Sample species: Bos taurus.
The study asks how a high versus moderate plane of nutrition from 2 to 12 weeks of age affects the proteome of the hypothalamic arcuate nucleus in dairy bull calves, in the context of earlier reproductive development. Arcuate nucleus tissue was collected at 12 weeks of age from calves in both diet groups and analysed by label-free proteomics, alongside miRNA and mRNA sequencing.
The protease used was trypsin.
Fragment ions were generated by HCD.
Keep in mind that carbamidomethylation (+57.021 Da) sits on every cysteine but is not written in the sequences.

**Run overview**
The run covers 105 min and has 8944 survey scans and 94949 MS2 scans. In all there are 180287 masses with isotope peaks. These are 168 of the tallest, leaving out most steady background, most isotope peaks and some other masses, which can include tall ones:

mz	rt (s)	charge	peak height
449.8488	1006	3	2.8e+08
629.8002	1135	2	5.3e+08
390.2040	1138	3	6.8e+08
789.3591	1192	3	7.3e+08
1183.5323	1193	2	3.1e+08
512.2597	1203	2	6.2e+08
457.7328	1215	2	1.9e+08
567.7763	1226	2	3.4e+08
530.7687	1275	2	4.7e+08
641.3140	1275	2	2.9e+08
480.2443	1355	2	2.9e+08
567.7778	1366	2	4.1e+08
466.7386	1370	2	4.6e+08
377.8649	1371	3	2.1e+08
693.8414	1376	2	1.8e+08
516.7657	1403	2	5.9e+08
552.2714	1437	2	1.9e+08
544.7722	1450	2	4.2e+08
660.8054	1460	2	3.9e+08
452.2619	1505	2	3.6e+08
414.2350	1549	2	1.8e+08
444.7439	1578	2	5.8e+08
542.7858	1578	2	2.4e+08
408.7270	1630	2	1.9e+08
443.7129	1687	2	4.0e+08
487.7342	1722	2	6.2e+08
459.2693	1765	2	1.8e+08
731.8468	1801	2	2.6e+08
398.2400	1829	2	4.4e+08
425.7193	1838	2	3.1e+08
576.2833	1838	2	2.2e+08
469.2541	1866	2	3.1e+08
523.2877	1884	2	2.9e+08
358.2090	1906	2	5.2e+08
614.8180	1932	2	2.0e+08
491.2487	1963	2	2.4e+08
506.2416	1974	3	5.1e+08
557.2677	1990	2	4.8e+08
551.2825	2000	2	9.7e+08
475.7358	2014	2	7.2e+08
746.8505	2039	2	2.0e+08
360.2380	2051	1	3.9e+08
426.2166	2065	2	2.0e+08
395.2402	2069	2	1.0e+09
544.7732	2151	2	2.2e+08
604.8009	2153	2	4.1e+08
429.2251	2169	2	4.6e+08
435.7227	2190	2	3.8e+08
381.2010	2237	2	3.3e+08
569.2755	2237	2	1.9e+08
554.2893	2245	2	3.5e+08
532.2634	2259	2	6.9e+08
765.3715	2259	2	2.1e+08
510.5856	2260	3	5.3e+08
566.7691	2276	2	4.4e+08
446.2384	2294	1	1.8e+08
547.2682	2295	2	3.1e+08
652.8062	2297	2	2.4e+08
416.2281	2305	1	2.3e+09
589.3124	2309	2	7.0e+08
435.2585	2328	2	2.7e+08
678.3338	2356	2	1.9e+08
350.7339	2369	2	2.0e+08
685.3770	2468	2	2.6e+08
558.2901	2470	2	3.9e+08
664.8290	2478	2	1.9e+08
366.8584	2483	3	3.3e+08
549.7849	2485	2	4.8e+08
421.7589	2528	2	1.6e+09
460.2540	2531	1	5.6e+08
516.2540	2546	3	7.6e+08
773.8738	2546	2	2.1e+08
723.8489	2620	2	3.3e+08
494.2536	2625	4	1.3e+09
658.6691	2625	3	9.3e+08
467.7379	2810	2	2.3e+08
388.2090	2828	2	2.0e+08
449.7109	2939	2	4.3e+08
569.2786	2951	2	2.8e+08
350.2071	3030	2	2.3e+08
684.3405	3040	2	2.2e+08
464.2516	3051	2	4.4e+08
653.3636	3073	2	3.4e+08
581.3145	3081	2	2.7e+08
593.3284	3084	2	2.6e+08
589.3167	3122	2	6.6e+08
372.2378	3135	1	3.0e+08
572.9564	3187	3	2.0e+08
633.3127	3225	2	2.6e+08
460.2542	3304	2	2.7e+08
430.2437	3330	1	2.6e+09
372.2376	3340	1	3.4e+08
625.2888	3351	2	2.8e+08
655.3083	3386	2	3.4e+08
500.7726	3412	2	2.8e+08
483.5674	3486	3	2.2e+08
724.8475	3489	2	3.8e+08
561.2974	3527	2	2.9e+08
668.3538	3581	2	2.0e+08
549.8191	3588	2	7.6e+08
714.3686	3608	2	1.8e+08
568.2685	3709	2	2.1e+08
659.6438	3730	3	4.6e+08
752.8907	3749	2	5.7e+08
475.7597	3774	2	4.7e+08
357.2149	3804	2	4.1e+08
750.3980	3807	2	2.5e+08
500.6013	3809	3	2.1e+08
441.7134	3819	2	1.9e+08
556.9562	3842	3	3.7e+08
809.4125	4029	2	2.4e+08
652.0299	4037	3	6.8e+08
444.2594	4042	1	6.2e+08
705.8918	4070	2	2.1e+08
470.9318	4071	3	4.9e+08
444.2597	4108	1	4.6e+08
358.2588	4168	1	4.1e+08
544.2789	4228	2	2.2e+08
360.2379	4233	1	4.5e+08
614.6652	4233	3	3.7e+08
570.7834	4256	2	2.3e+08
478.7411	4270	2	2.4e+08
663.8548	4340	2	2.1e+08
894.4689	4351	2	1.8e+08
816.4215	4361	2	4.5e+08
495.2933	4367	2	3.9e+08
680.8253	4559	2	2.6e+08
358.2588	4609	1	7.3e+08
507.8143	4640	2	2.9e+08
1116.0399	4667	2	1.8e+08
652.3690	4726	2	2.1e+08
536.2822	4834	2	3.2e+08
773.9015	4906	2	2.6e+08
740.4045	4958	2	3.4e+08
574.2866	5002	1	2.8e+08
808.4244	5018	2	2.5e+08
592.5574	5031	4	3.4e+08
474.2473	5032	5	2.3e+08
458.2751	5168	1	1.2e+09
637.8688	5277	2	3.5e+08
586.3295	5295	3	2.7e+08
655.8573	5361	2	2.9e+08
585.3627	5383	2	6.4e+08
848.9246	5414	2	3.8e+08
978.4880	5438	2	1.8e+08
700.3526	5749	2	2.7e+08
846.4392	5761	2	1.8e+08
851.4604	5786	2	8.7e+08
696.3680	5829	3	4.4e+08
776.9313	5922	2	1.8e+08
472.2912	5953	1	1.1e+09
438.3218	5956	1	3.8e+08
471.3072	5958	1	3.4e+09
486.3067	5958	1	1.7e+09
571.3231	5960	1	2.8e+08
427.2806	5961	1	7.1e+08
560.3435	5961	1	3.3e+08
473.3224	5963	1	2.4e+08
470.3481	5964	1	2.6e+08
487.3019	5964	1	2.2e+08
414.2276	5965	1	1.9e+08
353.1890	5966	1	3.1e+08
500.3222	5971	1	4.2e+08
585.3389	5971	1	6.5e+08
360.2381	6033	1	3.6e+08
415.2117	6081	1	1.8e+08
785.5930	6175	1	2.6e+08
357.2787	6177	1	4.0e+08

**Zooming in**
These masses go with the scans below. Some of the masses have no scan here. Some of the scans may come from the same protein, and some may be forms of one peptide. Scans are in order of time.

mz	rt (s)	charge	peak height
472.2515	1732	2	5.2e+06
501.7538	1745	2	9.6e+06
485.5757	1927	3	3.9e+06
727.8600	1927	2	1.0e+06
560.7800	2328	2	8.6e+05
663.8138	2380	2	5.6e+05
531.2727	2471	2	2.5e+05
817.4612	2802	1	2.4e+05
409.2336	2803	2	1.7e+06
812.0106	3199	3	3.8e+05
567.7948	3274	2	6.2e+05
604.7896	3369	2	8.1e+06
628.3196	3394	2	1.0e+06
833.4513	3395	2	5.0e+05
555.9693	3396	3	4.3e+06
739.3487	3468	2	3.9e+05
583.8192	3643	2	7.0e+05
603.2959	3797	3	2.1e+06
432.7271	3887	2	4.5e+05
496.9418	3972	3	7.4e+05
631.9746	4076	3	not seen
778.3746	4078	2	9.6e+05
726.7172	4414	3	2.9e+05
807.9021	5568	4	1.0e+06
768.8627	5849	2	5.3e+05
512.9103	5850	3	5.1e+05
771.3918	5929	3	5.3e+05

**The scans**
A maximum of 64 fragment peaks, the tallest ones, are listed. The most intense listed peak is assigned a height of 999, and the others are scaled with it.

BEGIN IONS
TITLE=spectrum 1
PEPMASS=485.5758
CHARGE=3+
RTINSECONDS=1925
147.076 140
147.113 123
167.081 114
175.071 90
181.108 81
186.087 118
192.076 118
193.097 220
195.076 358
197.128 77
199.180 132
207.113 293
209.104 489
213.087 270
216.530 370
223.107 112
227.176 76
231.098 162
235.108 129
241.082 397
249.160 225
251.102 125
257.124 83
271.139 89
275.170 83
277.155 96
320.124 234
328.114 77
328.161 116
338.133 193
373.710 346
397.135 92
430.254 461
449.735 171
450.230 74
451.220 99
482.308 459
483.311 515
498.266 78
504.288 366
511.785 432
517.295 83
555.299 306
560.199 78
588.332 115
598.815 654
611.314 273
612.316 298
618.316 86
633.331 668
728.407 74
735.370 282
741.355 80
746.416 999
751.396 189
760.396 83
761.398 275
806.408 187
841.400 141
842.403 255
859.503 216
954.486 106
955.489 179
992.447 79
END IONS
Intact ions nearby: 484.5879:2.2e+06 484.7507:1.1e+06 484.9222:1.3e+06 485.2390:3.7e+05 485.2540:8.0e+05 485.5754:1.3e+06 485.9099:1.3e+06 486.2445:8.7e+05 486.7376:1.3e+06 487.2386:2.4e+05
Peak assignments:
147.113,y1
504.288,y4
633.331,y5
746.416,y6
373.710,y6++
859.503,y7
430.254,y7++
511.785,y8++
555.299,y9++
598.815,y10++
728.407,y6-H2O
241.082,b2-H2O
328.114,b3-H2O
231.098,a2
320.124,internal-SSY-H2O
338.133,internal-SSY
451.220,internal-SSYI
Proposed sequence: EESSYILESNRK (99%)

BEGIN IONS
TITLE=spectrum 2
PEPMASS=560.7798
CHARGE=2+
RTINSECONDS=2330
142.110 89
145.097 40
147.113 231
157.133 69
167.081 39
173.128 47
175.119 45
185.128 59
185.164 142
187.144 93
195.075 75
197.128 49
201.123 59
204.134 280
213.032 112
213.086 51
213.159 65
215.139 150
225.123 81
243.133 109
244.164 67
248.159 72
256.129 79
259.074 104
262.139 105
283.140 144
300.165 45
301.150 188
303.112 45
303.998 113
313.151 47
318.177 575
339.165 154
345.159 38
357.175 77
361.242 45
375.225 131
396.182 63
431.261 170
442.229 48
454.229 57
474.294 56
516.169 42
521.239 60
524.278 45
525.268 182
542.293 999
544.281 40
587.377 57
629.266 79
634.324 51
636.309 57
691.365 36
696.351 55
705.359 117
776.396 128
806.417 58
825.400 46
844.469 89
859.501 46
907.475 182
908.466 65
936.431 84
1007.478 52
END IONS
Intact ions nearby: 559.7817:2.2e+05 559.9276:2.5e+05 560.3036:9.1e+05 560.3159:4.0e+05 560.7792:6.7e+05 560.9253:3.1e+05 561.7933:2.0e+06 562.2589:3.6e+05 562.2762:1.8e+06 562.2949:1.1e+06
Peak assignments:
147.113,y1
521.239,y4
634.324,y5
705.359,y6
776.396,y7
936.431,y8
185.128,b2
345.159,b3
157.133,a2
Proposed sequence: IACAAIDCVK (90%)

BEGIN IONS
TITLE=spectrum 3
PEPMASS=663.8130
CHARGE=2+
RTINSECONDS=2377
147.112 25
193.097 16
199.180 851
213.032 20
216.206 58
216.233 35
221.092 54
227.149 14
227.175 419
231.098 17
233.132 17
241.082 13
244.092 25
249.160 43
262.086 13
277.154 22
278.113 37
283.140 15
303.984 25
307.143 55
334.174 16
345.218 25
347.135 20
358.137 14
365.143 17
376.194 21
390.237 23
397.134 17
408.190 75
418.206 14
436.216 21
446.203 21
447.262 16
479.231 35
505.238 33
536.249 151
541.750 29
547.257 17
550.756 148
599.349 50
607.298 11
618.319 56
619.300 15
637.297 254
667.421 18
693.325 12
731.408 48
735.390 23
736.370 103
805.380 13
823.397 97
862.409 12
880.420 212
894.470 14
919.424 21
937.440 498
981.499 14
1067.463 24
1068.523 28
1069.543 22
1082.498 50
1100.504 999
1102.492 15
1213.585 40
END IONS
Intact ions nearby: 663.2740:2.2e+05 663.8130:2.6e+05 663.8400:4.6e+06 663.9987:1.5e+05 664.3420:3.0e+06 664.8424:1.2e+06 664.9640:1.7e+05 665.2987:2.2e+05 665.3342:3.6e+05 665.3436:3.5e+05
Relative to scan 1, the neutral mass is about 128.09 Da lighter. Moved by the same mass: that scan's y4 to 376.194 (y3 here), y5 to 505.238 (y4 here), y6 to 618.319 (y5 here), y7 to 731.408 (y6 here).
Peak assignments:
376.194,y3
505.238,y4
618.319,y5
731.408,y6
894.470,y7
981.499,y8
1068.523,y9
241.082,b2-H2O
231.098,a2
Proposed sequence: EESSYILESNR (90%)
Probably co-isolated: IIYGGSVTGATCK, charge 2, m/z 663.84; its peaks: y1 147.112, b2 227.175, y2 307.143, b3 390.237, y3 408.190, b4 447.262, y4 479.231, y5 536.249, y6 637.297, y7 736.370, y8 823.397, y9 880.420, y10 937.440, y11 1100.504, y12 1213.585

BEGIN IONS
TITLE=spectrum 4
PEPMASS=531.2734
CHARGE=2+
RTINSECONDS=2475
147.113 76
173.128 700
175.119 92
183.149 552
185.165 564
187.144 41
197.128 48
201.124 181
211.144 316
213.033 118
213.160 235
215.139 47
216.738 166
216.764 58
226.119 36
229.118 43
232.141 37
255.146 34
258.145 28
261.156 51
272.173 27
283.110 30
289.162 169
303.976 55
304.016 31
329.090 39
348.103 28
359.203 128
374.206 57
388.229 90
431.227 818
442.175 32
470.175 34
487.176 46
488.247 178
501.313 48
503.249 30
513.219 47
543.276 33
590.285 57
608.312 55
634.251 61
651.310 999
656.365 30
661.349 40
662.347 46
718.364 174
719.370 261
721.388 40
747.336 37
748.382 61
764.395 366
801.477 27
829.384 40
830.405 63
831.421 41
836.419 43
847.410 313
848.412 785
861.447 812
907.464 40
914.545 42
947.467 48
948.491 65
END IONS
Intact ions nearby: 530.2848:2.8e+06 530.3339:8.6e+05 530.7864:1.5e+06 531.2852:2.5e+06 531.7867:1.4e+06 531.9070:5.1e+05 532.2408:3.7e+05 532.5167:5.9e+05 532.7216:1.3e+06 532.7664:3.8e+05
Peak assignments:
175.119,y1
608.312,y5
721.388,y6
836.419,y7
907.464,y8
226.119,b3
Proposed sequence: GPADINGYVR (90%)

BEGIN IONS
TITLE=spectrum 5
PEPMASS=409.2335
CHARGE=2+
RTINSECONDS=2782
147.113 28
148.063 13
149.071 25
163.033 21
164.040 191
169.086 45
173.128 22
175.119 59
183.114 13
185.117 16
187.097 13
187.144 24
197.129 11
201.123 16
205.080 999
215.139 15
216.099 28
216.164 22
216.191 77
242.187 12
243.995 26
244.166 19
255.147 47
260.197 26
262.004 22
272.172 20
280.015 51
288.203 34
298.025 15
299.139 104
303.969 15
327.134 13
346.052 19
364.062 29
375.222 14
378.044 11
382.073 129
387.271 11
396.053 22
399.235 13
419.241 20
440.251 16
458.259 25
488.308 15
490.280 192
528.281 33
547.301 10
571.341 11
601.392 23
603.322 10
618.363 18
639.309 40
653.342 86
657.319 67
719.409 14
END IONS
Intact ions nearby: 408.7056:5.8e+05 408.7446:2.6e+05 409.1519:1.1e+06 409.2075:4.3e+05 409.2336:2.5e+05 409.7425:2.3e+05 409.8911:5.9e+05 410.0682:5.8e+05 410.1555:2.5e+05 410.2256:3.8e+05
Peak assignments:
175.119,y1
288.203,y2
419.241,y3
603.322,y5
215.139,b2
197.129,b2-H2O
187.144,a2
Proposed sequence: LTPSMLR (90%)

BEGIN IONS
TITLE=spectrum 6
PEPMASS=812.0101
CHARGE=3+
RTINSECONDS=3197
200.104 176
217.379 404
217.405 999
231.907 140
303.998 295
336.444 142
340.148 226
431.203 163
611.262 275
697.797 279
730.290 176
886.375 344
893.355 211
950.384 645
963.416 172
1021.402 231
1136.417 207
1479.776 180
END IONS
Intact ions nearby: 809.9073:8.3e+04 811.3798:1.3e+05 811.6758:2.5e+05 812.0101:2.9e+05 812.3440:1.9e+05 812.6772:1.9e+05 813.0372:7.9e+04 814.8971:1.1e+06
Peak assignments:
730.290,y5
893.355,y6
950.384,y7
1021.402,y8
1136.417,y9
200.104,b2
886.375,y7-CH4SO
431.203,b8-H2O++
963.416,b9-NH3
697.797,b13-H2O++
Proposed sequence: QAASPHWTTSTEDAGYCM[+15.9949]EFK selected as M+1 (90%)

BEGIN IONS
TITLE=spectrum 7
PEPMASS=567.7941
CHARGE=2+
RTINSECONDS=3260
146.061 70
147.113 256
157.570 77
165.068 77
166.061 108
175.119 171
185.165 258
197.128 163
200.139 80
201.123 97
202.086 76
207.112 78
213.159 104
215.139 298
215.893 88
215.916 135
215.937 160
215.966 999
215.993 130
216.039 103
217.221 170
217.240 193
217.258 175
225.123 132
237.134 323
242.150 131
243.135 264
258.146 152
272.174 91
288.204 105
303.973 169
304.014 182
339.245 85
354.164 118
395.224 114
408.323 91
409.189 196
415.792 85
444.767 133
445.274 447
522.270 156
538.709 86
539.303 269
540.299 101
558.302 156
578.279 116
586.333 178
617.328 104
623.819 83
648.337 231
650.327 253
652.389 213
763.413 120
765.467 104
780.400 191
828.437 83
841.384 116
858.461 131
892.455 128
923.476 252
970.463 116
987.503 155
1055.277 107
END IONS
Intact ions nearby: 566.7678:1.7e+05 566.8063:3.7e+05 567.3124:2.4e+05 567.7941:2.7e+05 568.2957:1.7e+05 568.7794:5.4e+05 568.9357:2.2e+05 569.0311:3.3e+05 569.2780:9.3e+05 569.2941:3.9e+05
Peak assignments:
175.119,y1
409.189,y3
522.270,y4
650.327,y5
763.413,y6
892.455,y7
243.135,b2
586.333,y5-CH4SO
225.123,b2-H2O
354.164,b3-H2O
215.139,a2
Proposed sequence: ELEIQISM[+15.9949]R (99%)

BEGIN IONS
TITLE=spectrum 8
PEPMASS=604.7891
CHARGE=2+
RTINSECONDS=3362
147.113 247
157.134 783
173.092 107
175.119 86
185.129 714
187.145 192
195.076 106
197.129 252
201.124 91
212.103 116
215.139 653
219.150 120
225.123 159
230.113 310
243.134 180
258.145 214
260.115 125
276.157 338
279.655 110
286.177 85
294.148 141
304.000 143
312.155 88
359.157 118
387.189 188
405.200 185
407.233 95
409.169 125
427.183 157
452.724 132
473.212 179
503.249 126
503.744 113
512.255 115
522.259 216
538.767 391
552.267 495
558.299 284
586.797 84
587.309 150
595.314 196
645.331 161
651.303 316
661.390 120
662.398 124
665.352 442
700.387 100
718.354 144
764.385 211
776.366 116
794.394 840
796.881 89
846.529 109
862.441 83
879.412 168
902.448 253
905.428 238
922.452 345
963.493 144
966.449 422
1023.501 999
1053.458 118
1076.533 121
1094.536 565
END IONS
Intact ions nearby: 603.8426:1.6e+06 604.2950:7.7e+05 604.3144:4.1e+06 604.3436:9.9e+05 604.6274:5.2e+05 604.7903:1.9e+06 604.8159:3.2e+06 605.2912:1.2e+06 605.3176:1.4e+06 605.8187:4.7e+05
Peak assignments:
147.113,y1
294.148,y2
407.233,y3
522.259,y4
651.303,y5
764.385,y6
879.412,y7
966.449,y8
243.134,b2
700.387,y6-CH4SO
902.448,y8-CH4SO
225.123,b2-H2O
312.155,b3-H2O
427.183,b4-H2O
215.139,a2
Proposed sequence: ELSDLEDLM[+15.9949]K (99%)
Probably co-isolated: IATQELFEEK, charge 2, m/z 604.31; its peaks: b2 185.129, y2 276.157, b3 286.177, y3 405.200, y4 552.267, y5 665.352, y6 794.394, y7 922.452, y8 1023.501, y9 1094.536

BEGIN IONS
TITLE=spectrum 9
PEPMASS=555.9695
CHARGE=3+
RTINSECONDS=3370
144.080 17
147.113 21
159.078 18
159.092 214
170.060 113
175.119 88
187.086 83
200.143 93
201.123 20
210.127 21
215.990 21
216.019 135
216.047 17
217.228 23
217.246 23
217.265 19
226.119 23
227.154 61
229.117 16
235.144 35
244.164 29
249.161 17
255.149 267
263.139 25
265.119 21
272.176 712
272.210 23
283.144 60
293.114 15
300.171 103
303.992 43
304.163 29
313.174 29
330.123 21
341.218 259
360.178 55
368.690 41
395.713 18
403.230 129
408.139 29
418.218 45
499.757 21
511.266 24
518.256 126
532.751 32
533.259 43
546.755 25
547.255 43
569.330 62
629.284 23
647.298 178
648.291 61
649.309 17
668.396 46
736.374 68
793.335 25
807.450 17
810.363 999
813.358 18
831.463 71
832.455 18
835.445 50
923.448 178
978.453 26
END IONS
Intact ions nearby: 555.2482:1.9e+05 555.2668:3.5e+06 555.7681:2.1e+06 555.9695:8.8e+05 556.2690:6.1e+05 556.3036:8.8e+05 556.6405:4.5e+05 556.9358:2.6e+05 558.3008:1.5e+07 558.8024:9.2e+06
Peak assignments:
147.113,y1
244.164,y2
341.218,y3
569.330,y5
668.396,y6
831.463,y7
226.119,b3
511.266,b5
736.374,b7
368.690,b7++
835.445,b8
499.757,b9++
360.178,b7-NH3++
807.450,a8
Proposed sequence: GPAREPQVYVLDPPK (99%)

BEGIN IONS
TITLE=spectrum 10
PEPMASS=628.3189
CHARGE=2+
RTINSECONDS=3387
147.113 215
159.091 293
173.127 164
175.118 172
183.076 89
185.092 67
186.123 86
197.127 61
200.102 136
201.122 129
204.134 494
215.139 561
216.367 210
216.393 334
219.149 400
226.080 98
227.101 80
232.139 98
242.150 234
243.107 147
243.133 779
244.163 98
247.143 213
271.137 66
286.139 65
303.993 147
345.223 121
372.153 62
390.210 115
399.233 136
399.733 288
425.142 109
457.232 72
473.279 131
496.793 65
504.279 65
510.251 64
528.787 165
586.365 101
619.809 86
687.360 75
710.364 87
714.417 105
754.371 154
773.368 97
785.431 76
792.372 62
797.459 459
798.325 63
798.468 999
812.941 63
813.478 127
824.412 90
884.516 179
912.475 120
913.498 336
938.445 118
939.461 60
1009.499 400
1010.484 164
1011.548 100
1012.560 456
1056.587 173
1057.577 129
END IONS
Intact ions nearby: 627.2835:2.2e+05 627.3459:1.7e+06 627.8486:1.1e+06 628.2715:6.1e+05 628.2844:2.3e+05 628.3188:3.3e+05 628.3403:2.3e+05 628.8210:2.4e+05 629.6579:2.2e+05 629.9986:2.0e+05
Peak assignments:
147.113,y1
510.251,y4
710.364,y6
824.412,y7
938.445,y8
1009.499,y9
247.143,b2
219.149,a2
619.809,parent-NH3++
Proposed sequence: VFANNSLSFEK (90%)
Probably co-isolated: LEVDPNIQAVR, charge 2, m/z 627.35; its peaks: y1 175.118, b2 243.133, y3 345.223, y4 473.279, y5 586.365, y7 797.459, y9 1011.548

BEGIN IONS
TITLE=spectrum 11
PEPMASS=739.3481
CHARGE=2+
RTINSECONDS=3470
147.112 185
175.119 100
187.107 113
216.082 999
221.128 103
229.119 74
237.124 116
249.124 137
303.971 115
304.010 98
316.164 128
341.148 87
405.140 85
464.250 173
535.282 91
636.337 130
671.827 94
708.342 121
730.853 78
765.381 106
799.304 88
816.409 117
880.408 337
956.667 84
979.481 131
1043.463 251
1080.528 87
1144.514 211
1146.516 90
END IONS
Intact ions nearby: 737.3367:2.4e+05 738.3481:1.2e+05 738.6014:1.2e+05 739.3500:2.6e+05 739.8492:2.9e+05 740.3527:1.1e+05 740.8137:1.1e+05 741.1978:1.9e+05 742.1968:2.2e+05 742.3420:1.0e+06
Peak assignments:
147.112,y1
464.250,y4
535.282,y5
636.337,y6
765.381,y7
880.408,y8
1043.463,y9
1144.514,y10
187.107,b2
816.409,y8-CH4SO
316.164,b3-H2O
Proposed sequence: VSFTYDETAGM[+15.9949]LK (99%)

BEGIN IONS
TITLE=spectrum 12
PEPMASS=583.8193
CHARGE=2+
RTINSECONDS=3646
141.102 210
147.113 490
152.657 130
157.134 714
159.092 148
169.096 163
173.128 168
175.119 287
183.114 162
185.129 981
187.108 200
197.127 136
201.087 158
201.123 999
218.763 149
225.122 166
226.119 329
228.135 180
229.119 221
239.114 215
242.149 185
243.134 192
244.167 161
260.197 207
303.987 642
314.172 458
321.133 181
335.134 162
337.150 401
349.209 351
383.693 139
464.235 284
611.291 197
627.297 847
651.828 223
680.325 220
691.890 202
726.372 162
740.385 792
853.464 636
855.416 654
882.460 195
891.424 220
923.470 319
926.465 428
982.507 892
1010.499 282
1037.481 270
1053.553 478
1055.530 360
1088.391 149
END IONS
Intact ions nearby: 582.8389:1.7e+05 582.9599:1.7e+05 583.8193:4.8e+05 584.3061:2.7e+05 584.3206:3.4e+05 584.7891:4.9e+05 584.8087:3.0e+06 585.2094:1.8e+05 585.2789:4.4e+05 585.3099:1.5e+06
Peak assignments:
147.113,y1
349.209,y3
464.235,y4
627.297,y5
740.385,y6
853.464,y7
982.507,y8
1053.553,y9
185.129,b2
314.172,b3
157.134,a2
201.087,internal-AE
225.122,internal-EL-H2O
243.134,internal-EL
Proposed sequence: LAELLYDTTK (99%)

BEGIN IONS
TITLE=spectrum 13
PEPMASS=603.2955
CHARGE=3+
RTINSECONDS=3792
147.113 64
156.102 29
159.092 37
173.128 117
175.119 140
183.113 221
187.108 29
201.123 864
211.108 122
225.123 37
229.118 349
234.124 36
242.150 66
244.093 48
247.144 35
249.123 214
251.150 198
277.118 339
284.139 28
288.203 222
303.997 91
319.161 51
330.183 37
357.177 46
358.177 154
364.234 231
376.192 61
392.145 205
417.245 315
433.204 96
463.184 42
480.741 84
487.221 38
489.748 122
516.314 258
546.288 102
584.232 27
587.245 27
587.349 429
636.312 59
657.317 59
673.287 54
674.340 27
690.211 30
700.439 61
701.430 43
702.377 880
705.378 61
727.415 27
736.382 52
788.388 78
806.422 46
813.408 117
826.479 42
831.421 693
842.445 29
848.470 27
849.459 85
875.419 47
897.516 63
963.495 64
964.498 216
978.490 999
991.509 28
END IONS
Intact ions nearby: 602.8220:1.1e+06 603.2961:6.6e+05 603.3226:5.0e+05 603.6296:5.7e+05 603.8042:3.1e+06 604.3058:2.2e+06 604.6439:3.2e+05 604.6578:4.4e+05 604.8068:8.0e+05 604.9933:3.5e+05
Peak assignments:
147.113,y1
319.161,y3
433.204,y4
546.288,y5
674.340,y6
788.388,y7
875.419,y8
251.150,b2
364.234,b3
657.317,y6-NH3
159.092,Imm-W
Proposed sequence: LHIPWGDNSNQLNGDK (90%)
Probably co-isolated: EVFEDAVEIR, charge 2, m/z 603.80; its peaks: y1 175.119, b2 229.118, y2 288.203, y3 417.245, y4 516.314, y5 587.349, y6 702.377, y7 831.421, y8 978.490

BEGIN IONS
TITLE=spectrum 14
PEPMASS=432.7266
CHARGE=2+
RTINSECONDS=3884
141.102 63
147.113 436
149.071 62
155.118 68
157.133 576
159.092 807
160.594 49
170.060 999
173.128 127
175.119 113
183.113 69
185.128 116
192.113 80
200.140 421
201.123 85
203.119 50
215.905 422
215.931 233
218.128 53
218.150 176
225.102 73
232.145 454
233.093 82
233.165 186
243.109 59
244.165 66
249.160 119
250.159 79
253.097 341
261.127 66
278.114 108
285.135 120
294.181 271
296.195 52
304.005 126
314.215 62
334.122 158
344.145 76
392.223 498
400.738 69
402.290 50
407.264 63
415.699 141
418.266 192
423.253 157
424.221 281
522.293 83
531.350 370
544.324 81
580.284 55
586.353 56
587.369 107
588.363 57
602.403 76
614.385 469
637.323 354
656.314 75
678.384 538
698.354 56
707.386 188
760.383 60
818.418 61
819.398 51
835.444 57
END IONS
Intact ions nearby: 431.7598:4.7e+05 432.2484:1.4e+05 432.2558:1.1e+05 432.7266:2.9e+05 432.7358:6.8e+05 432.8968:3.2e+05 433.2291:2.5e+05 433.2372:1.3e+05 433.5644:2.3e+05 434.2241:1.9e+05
Peak assignments:
147.113,y1
294.181,y2
407.264,y3
522.293,y4
637.323,y5
200.140,a2
Proposed sequence: NIDDIFK (98%)

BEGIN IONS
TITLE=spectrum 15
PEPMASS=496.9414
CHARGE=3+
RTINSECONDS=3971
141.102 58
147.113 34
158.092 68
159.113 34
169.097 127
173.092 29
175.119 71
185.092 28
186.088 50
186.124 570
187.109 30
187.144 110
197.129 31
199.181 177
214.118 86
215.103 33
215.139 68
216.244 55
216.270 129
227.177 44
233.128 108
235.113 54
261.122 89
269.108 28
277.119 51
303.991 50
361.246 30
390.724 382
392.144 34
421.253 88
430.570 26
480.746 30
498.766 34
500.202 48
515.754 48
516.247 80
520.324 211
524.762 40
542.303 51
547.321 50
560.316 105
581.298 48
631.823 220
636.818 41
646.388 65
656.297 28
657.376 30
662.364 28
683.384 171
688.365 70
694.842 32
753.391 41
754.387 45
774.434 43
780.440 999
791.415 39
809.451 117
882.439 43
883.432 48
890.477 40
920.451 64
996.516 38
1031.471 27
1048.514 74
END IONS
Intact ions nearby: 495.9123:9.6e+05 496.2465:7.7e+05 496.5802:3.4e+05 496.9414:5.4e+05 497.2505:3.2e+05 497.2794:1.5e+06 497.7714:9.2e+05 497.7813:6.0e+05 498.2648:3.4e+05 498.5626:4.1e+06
Peak assignments:
147.113,y1
662.364,y5
791.415,y6
920.451,y7
1048.514,y8
524.762,y8++
581.298,y9++
631.823,y10++
688.365,y11++
227.177,b2
1031.471,y8-NH3
515.754,y8-H2O++
516.247,y8-NH3++
809.451,b7-H2O
199.181,a2
Proposed sequence: IITLQEEMERVK (99%)

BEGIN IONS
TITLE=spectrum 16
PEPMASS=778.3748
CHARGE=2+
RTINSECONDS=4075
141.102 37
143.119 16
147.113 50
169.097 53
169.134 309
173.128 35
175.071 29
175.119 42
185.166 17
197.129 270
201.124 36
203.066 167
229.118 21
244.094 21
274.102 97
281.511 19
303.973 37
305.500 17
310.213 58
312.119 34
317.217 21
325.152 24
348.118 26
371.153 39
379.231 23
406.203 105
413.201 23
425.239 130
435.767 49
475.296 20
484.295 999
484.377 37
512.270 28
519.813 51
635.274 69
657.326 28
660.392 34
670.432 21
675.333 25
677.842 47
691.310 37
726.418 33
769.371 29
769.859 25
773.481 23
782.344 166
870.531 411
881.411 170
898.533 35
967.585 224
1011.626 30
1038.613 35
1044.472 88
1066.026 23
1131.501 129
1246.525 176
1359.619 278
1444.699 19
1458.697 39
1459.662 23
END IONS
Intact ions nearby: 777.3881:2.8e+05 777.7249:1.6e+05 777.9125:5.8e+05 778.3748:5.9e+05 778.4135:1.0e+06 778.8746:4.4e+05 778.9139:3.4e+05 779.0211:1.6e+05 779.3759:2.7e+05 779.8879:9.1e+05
Peak assignments:
175.119,y1
406.203,y4
635.274,y6
782.344,y7
881.411,y8
1044.472,y9
1131.501,y10
1246.525,y11
1359.619,y12
1458.697,y13
197.129,b2
310.213,b3
425.239,b4
512.270,b5
675.333,b6
657.326,b6-H2O
169.134,a2
769.371,parent-H2O++
769.859,parent-NH3++
175.071,internal-SS
201.124,internal-LD-CO
203.066,internal-DS
229.118,internal-LD
Proposed sequence: PVLDSYVFNDGSSR (99%)

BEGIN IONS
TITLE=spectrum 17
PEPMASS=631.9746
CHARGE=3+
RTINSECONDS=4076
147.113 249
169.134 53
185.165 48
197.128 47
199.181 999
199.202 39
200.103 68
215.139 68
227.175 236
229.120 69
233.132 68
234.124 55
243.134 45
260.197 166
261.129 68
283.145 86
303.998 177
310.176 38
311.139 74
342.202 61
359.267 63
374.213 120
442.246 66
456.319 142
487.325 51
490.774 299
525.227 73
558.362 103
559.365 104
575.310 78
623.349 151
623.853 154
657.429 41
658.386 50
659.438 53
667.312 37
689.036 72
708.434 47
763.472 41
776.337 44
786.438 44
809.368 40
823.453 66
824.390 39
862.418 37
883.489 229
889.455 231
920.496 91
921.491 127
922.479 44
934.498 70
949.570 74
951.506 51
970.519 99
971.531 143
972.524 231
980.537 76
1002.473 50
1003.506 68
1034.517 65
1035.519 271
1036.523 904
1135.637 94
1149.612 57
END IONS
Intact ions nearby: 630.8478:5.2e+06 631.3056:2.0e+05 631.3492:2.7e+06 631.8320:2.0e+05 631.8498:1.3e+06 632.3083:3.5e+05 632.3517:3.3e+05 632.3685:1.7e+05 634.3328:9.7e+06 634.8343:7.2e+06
Peak assignments:
147.113,y1
260.197,y2
359.267,y3
456.319,y4
658.386,y6
786.438,y7
883.489,y8
442.246,y8++
980.537,y9
490.774,y9++
311.139,b2
667.312,b5
283.145,a2
525.227,internal-PPQSD
Proposed sequence: FYLQDCSPPQSDPVLK (99%)
Probably co-isolated: LIDDM[+15.9949]VAQVLK, charge 2, m/z 630.85; its peaks: b2 227.175, b3 342.202, y4 487.325, y5 558.362, y6 657.429, y9 1034.517

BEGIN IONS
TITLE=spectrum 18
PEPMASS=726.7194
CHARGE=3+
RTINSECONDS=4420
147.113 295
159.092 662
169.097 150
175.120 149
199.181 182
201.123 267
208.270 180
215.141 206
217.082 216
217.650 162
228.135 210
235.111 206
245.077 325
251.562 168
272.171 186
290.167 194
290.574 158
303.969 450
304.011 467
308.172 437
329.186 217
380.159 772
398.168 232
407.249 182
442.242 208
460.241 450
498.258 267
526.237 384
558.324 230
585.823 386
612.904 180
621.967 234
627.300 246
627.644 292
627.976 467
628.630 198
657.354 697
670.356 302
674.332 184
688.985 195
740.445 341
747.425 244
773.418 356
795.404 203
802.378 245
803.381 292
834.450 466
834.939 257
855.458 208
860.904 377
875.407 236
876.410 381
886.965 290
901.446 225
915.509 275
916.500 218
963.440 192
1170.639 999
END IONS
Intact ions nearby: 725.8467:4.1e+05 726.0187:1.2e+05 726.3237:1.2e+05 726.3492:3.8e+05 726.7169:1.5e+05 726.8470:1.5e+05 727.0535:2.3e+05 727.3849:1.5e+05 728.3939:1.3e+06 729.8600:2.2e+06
Peak assignments:
175.120,y1
272.171,y2
290.167,y5++
747.425,y7
915.509,y9
1170.639,y12
585.823,y12++
834.450,y17++
235.111,b2
398.168,b3
380.159,b3-H2O
308.172,internal-HGL
498.258,internal-PATVE
Proposed sequence: FSYLPATVEPASPAPAHGLPR (90%)

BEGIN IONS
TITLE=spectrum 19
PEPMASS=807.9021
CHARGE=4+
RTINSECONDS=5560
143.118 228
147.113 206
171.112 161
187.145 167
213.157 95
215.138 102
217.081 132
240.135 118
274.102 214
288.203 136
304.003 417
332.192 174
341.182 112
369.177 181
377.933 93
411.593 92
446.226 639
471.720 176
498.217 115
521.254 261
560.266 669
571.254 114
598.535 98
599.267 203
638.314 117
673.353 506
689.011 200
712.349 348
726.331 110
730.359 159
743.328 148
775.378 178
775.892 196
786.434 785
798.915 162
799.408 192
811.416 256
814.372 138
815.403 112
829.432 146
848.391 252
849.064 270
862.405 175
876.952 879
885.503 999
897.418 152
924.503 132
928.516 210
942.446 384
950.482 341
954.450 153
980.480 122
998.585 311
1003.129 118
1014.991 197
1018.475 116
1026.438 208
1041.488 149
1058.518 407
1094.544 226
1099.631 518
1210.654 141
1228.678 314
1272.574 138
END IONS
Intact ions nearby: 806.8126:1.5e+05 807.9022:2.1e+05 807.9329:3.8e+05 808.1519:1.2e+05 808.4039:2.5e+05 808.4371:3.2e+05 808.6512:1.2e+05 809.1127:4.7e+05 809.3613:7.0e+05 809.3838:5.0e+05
Peak assignments:
147.113,y1
332.192,y3
928.516,y10
876.952,y17++
950.482,y18++
1014.991,y19++
1058.518,y20++
743.328,b6
814.372,b7
942.446,b8
471.720,b8++
1041.488,b9
521.254,b9++
1094.544,b10-H2O
Proposed sequence: ETFHDIAQVASEFPEAQHYVGGNAALIGQK selected as M+1 (90%)

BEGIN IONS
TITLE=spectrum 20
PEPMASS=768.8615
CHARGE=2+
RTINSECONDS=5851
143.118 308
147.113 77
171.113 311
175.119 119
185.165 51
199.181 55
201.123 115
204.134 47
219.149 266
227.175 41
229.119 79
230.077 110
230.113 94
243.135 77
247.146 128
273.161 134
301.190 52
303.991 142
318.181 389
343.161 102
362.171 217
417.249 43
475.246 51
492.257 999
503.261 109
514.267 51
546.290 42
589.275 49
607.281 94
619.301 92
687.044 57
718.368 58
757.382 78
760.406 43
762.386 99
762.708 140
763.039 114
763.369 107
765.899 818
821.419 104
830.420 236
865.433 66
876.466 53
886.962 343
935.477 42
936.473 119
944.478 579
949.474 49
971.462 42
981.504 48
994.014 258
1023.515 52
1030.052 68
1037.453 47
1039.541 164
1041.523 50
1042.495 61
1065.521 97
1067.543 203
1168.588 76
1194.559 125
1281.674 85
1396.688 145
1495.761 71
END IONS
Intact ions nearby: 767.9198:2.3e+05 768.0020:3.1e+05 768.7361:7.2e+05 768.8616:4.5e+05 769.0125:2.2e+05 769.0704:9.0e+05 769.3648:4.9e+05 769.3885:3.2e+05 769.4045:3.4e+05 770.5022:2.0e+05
Peak assignments:
147.113,y1
204.134,y2
619.301,y5
718.368,y6
865.433,y7
936.473,y8
1065.521,y9
1194.559,y10
230.077,b2
343.161,b3
589.275,y10-NH3++
Proposed sequence: NDLEEAFVHFMGK (90%)

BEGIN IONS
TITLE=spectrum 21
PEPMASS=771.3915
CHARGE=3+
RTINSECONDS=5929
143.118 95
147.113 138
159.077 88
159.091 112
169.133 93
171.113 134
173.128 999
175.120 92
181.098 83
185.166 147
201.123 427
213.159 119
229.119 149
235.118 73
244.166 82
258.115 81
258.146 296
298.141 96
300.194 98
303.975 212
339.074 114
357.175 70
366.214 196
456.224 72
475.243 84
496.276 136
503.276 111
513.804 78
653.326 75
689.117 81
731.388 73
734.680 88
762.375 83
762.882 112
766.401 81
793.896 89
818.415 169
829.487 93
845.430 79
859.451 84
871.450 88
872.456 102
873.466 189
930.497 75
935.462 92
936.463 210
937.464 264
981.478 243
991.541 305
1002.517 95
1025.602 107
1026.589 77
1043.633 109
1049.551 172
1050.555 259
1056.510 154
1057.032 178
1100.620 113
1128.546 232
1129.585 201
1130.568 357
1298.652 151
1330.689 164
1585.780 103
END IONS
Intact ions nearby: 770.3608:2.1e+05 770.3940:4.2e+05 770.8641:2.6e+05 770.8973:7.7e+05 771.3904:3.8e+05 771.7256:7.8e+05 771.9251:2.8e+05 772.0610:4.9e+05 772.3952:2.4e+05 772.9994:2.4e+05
Peak assignments:
366.214,y3
503.276,y4
731.388,y6
818.415,y7
981.478,y8
1128.546,y9
1298.652,y11
1585.780,y14
201.123,b2
258.146,b3
173.128,a2
357.175,internal-LGDA
Proposed sequence: TVGLGDAISAEGLFYSEVHPHL (90%)

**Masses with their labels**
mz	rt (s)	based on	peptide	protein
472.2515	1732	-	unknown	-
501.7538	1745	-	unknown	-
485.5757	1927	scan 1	EESSYILESNRK	RUFY3
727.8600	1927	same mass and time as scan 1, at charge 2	EESSYILESNRK	RUFY3
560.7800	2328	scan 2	IACAAIDCVK	PDIA5
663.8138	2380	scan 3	EESSYILESNR	RUFY3
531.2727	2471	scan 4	GPADINGYVR	PLCL1
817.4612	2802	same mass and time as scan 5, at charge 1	LTPSMLR	CLVS2
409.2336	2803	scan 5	LTPSMLR	CLVS2
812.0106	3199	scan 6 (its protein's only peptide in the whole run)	QAASPHWTTSTEDAGYCM[+15.9949]EFK selected as M+1	SBSPON (rests on one peptide)
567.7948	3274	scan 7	ELEIQISM[+15.9949]R	RUFY3
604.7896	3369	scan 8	ELSDLEDLM[+15.9949]K	GLOD4
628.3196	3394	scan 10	VFANNSLSFEK	SRP72
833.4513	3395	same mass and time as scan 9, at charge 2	GPAREPQVYVLDPPK	Ig-like domain-containing protein (A0AAA9T0J6)
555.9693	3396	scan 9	GPAREPQVYVLDPPK	Ig-like domain-containing protein (A0AAA9T0J6)
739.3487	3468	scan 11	VSFTYDETAGM[+15.9949]LK	TENM4
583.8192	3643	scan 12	LAELLYDTTK	TENM4
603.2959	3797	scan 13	LHIPWGDNSNQLNGDK	GNA13
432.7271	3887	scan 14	NIDDIFK	PLCL1
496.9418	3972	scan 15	IITLQEEMERVK	RUFY3
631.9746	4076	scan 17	FYLQDCSPPQSDPVLK	GLOD4
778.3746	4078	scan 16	PVLDSYVFNDGSSR	TSG101
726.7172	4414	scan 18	FSYLPATVEPASPAPAHGLPR	SPHK2
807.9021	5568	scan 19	ETFHDIAQVASEFPEAQHYVGGNAALIGQK selected as M+1	ADPGK
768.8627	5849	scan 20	NDLEEAFVHFMGK	ADPGK
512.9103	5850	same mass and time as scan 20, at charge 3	NDLEEAFVHFMGK	ADPGK
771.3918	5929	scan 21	TVGLGDAISAEGLFYSEVHPHL	ADPGK

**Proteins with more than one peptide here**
- Scans 1, 3, 7 and 15: 4 peptides of RUN and FYVE domain containing 3 (RUFY3, A0AAA9T5Y4). These scans cover residues 306-329 and 362-370 of its 622 residues.
- Scans 4 and 14: 2 peptides of Phosphoinositide phospholipase C (PLCL1, A0A3Q1MTC3). These scans cover residues 413-422 and 871-877 of its 1084 residues.
- Scans 8 and 17: 2 peptides of Glyoxalase domain-containing protein 4 (GLOD4, A0AAF6DM94). These scans cover residues 125-140 and 210-219 of its 339 residues.
- Scans 11 and 12: 2 peptides of Teneurin-4 (TENM4, A0A3Q1N0V2). These scans cover residues 2099-2121 of its 2848 residues.
- Scans 19, 20 and 21: 3 peptides of ADP-dependent glucokinase (ADPGK, A2VE47). These scans cover residues 113-125, 137-166 and 476-497 of its 497 residues.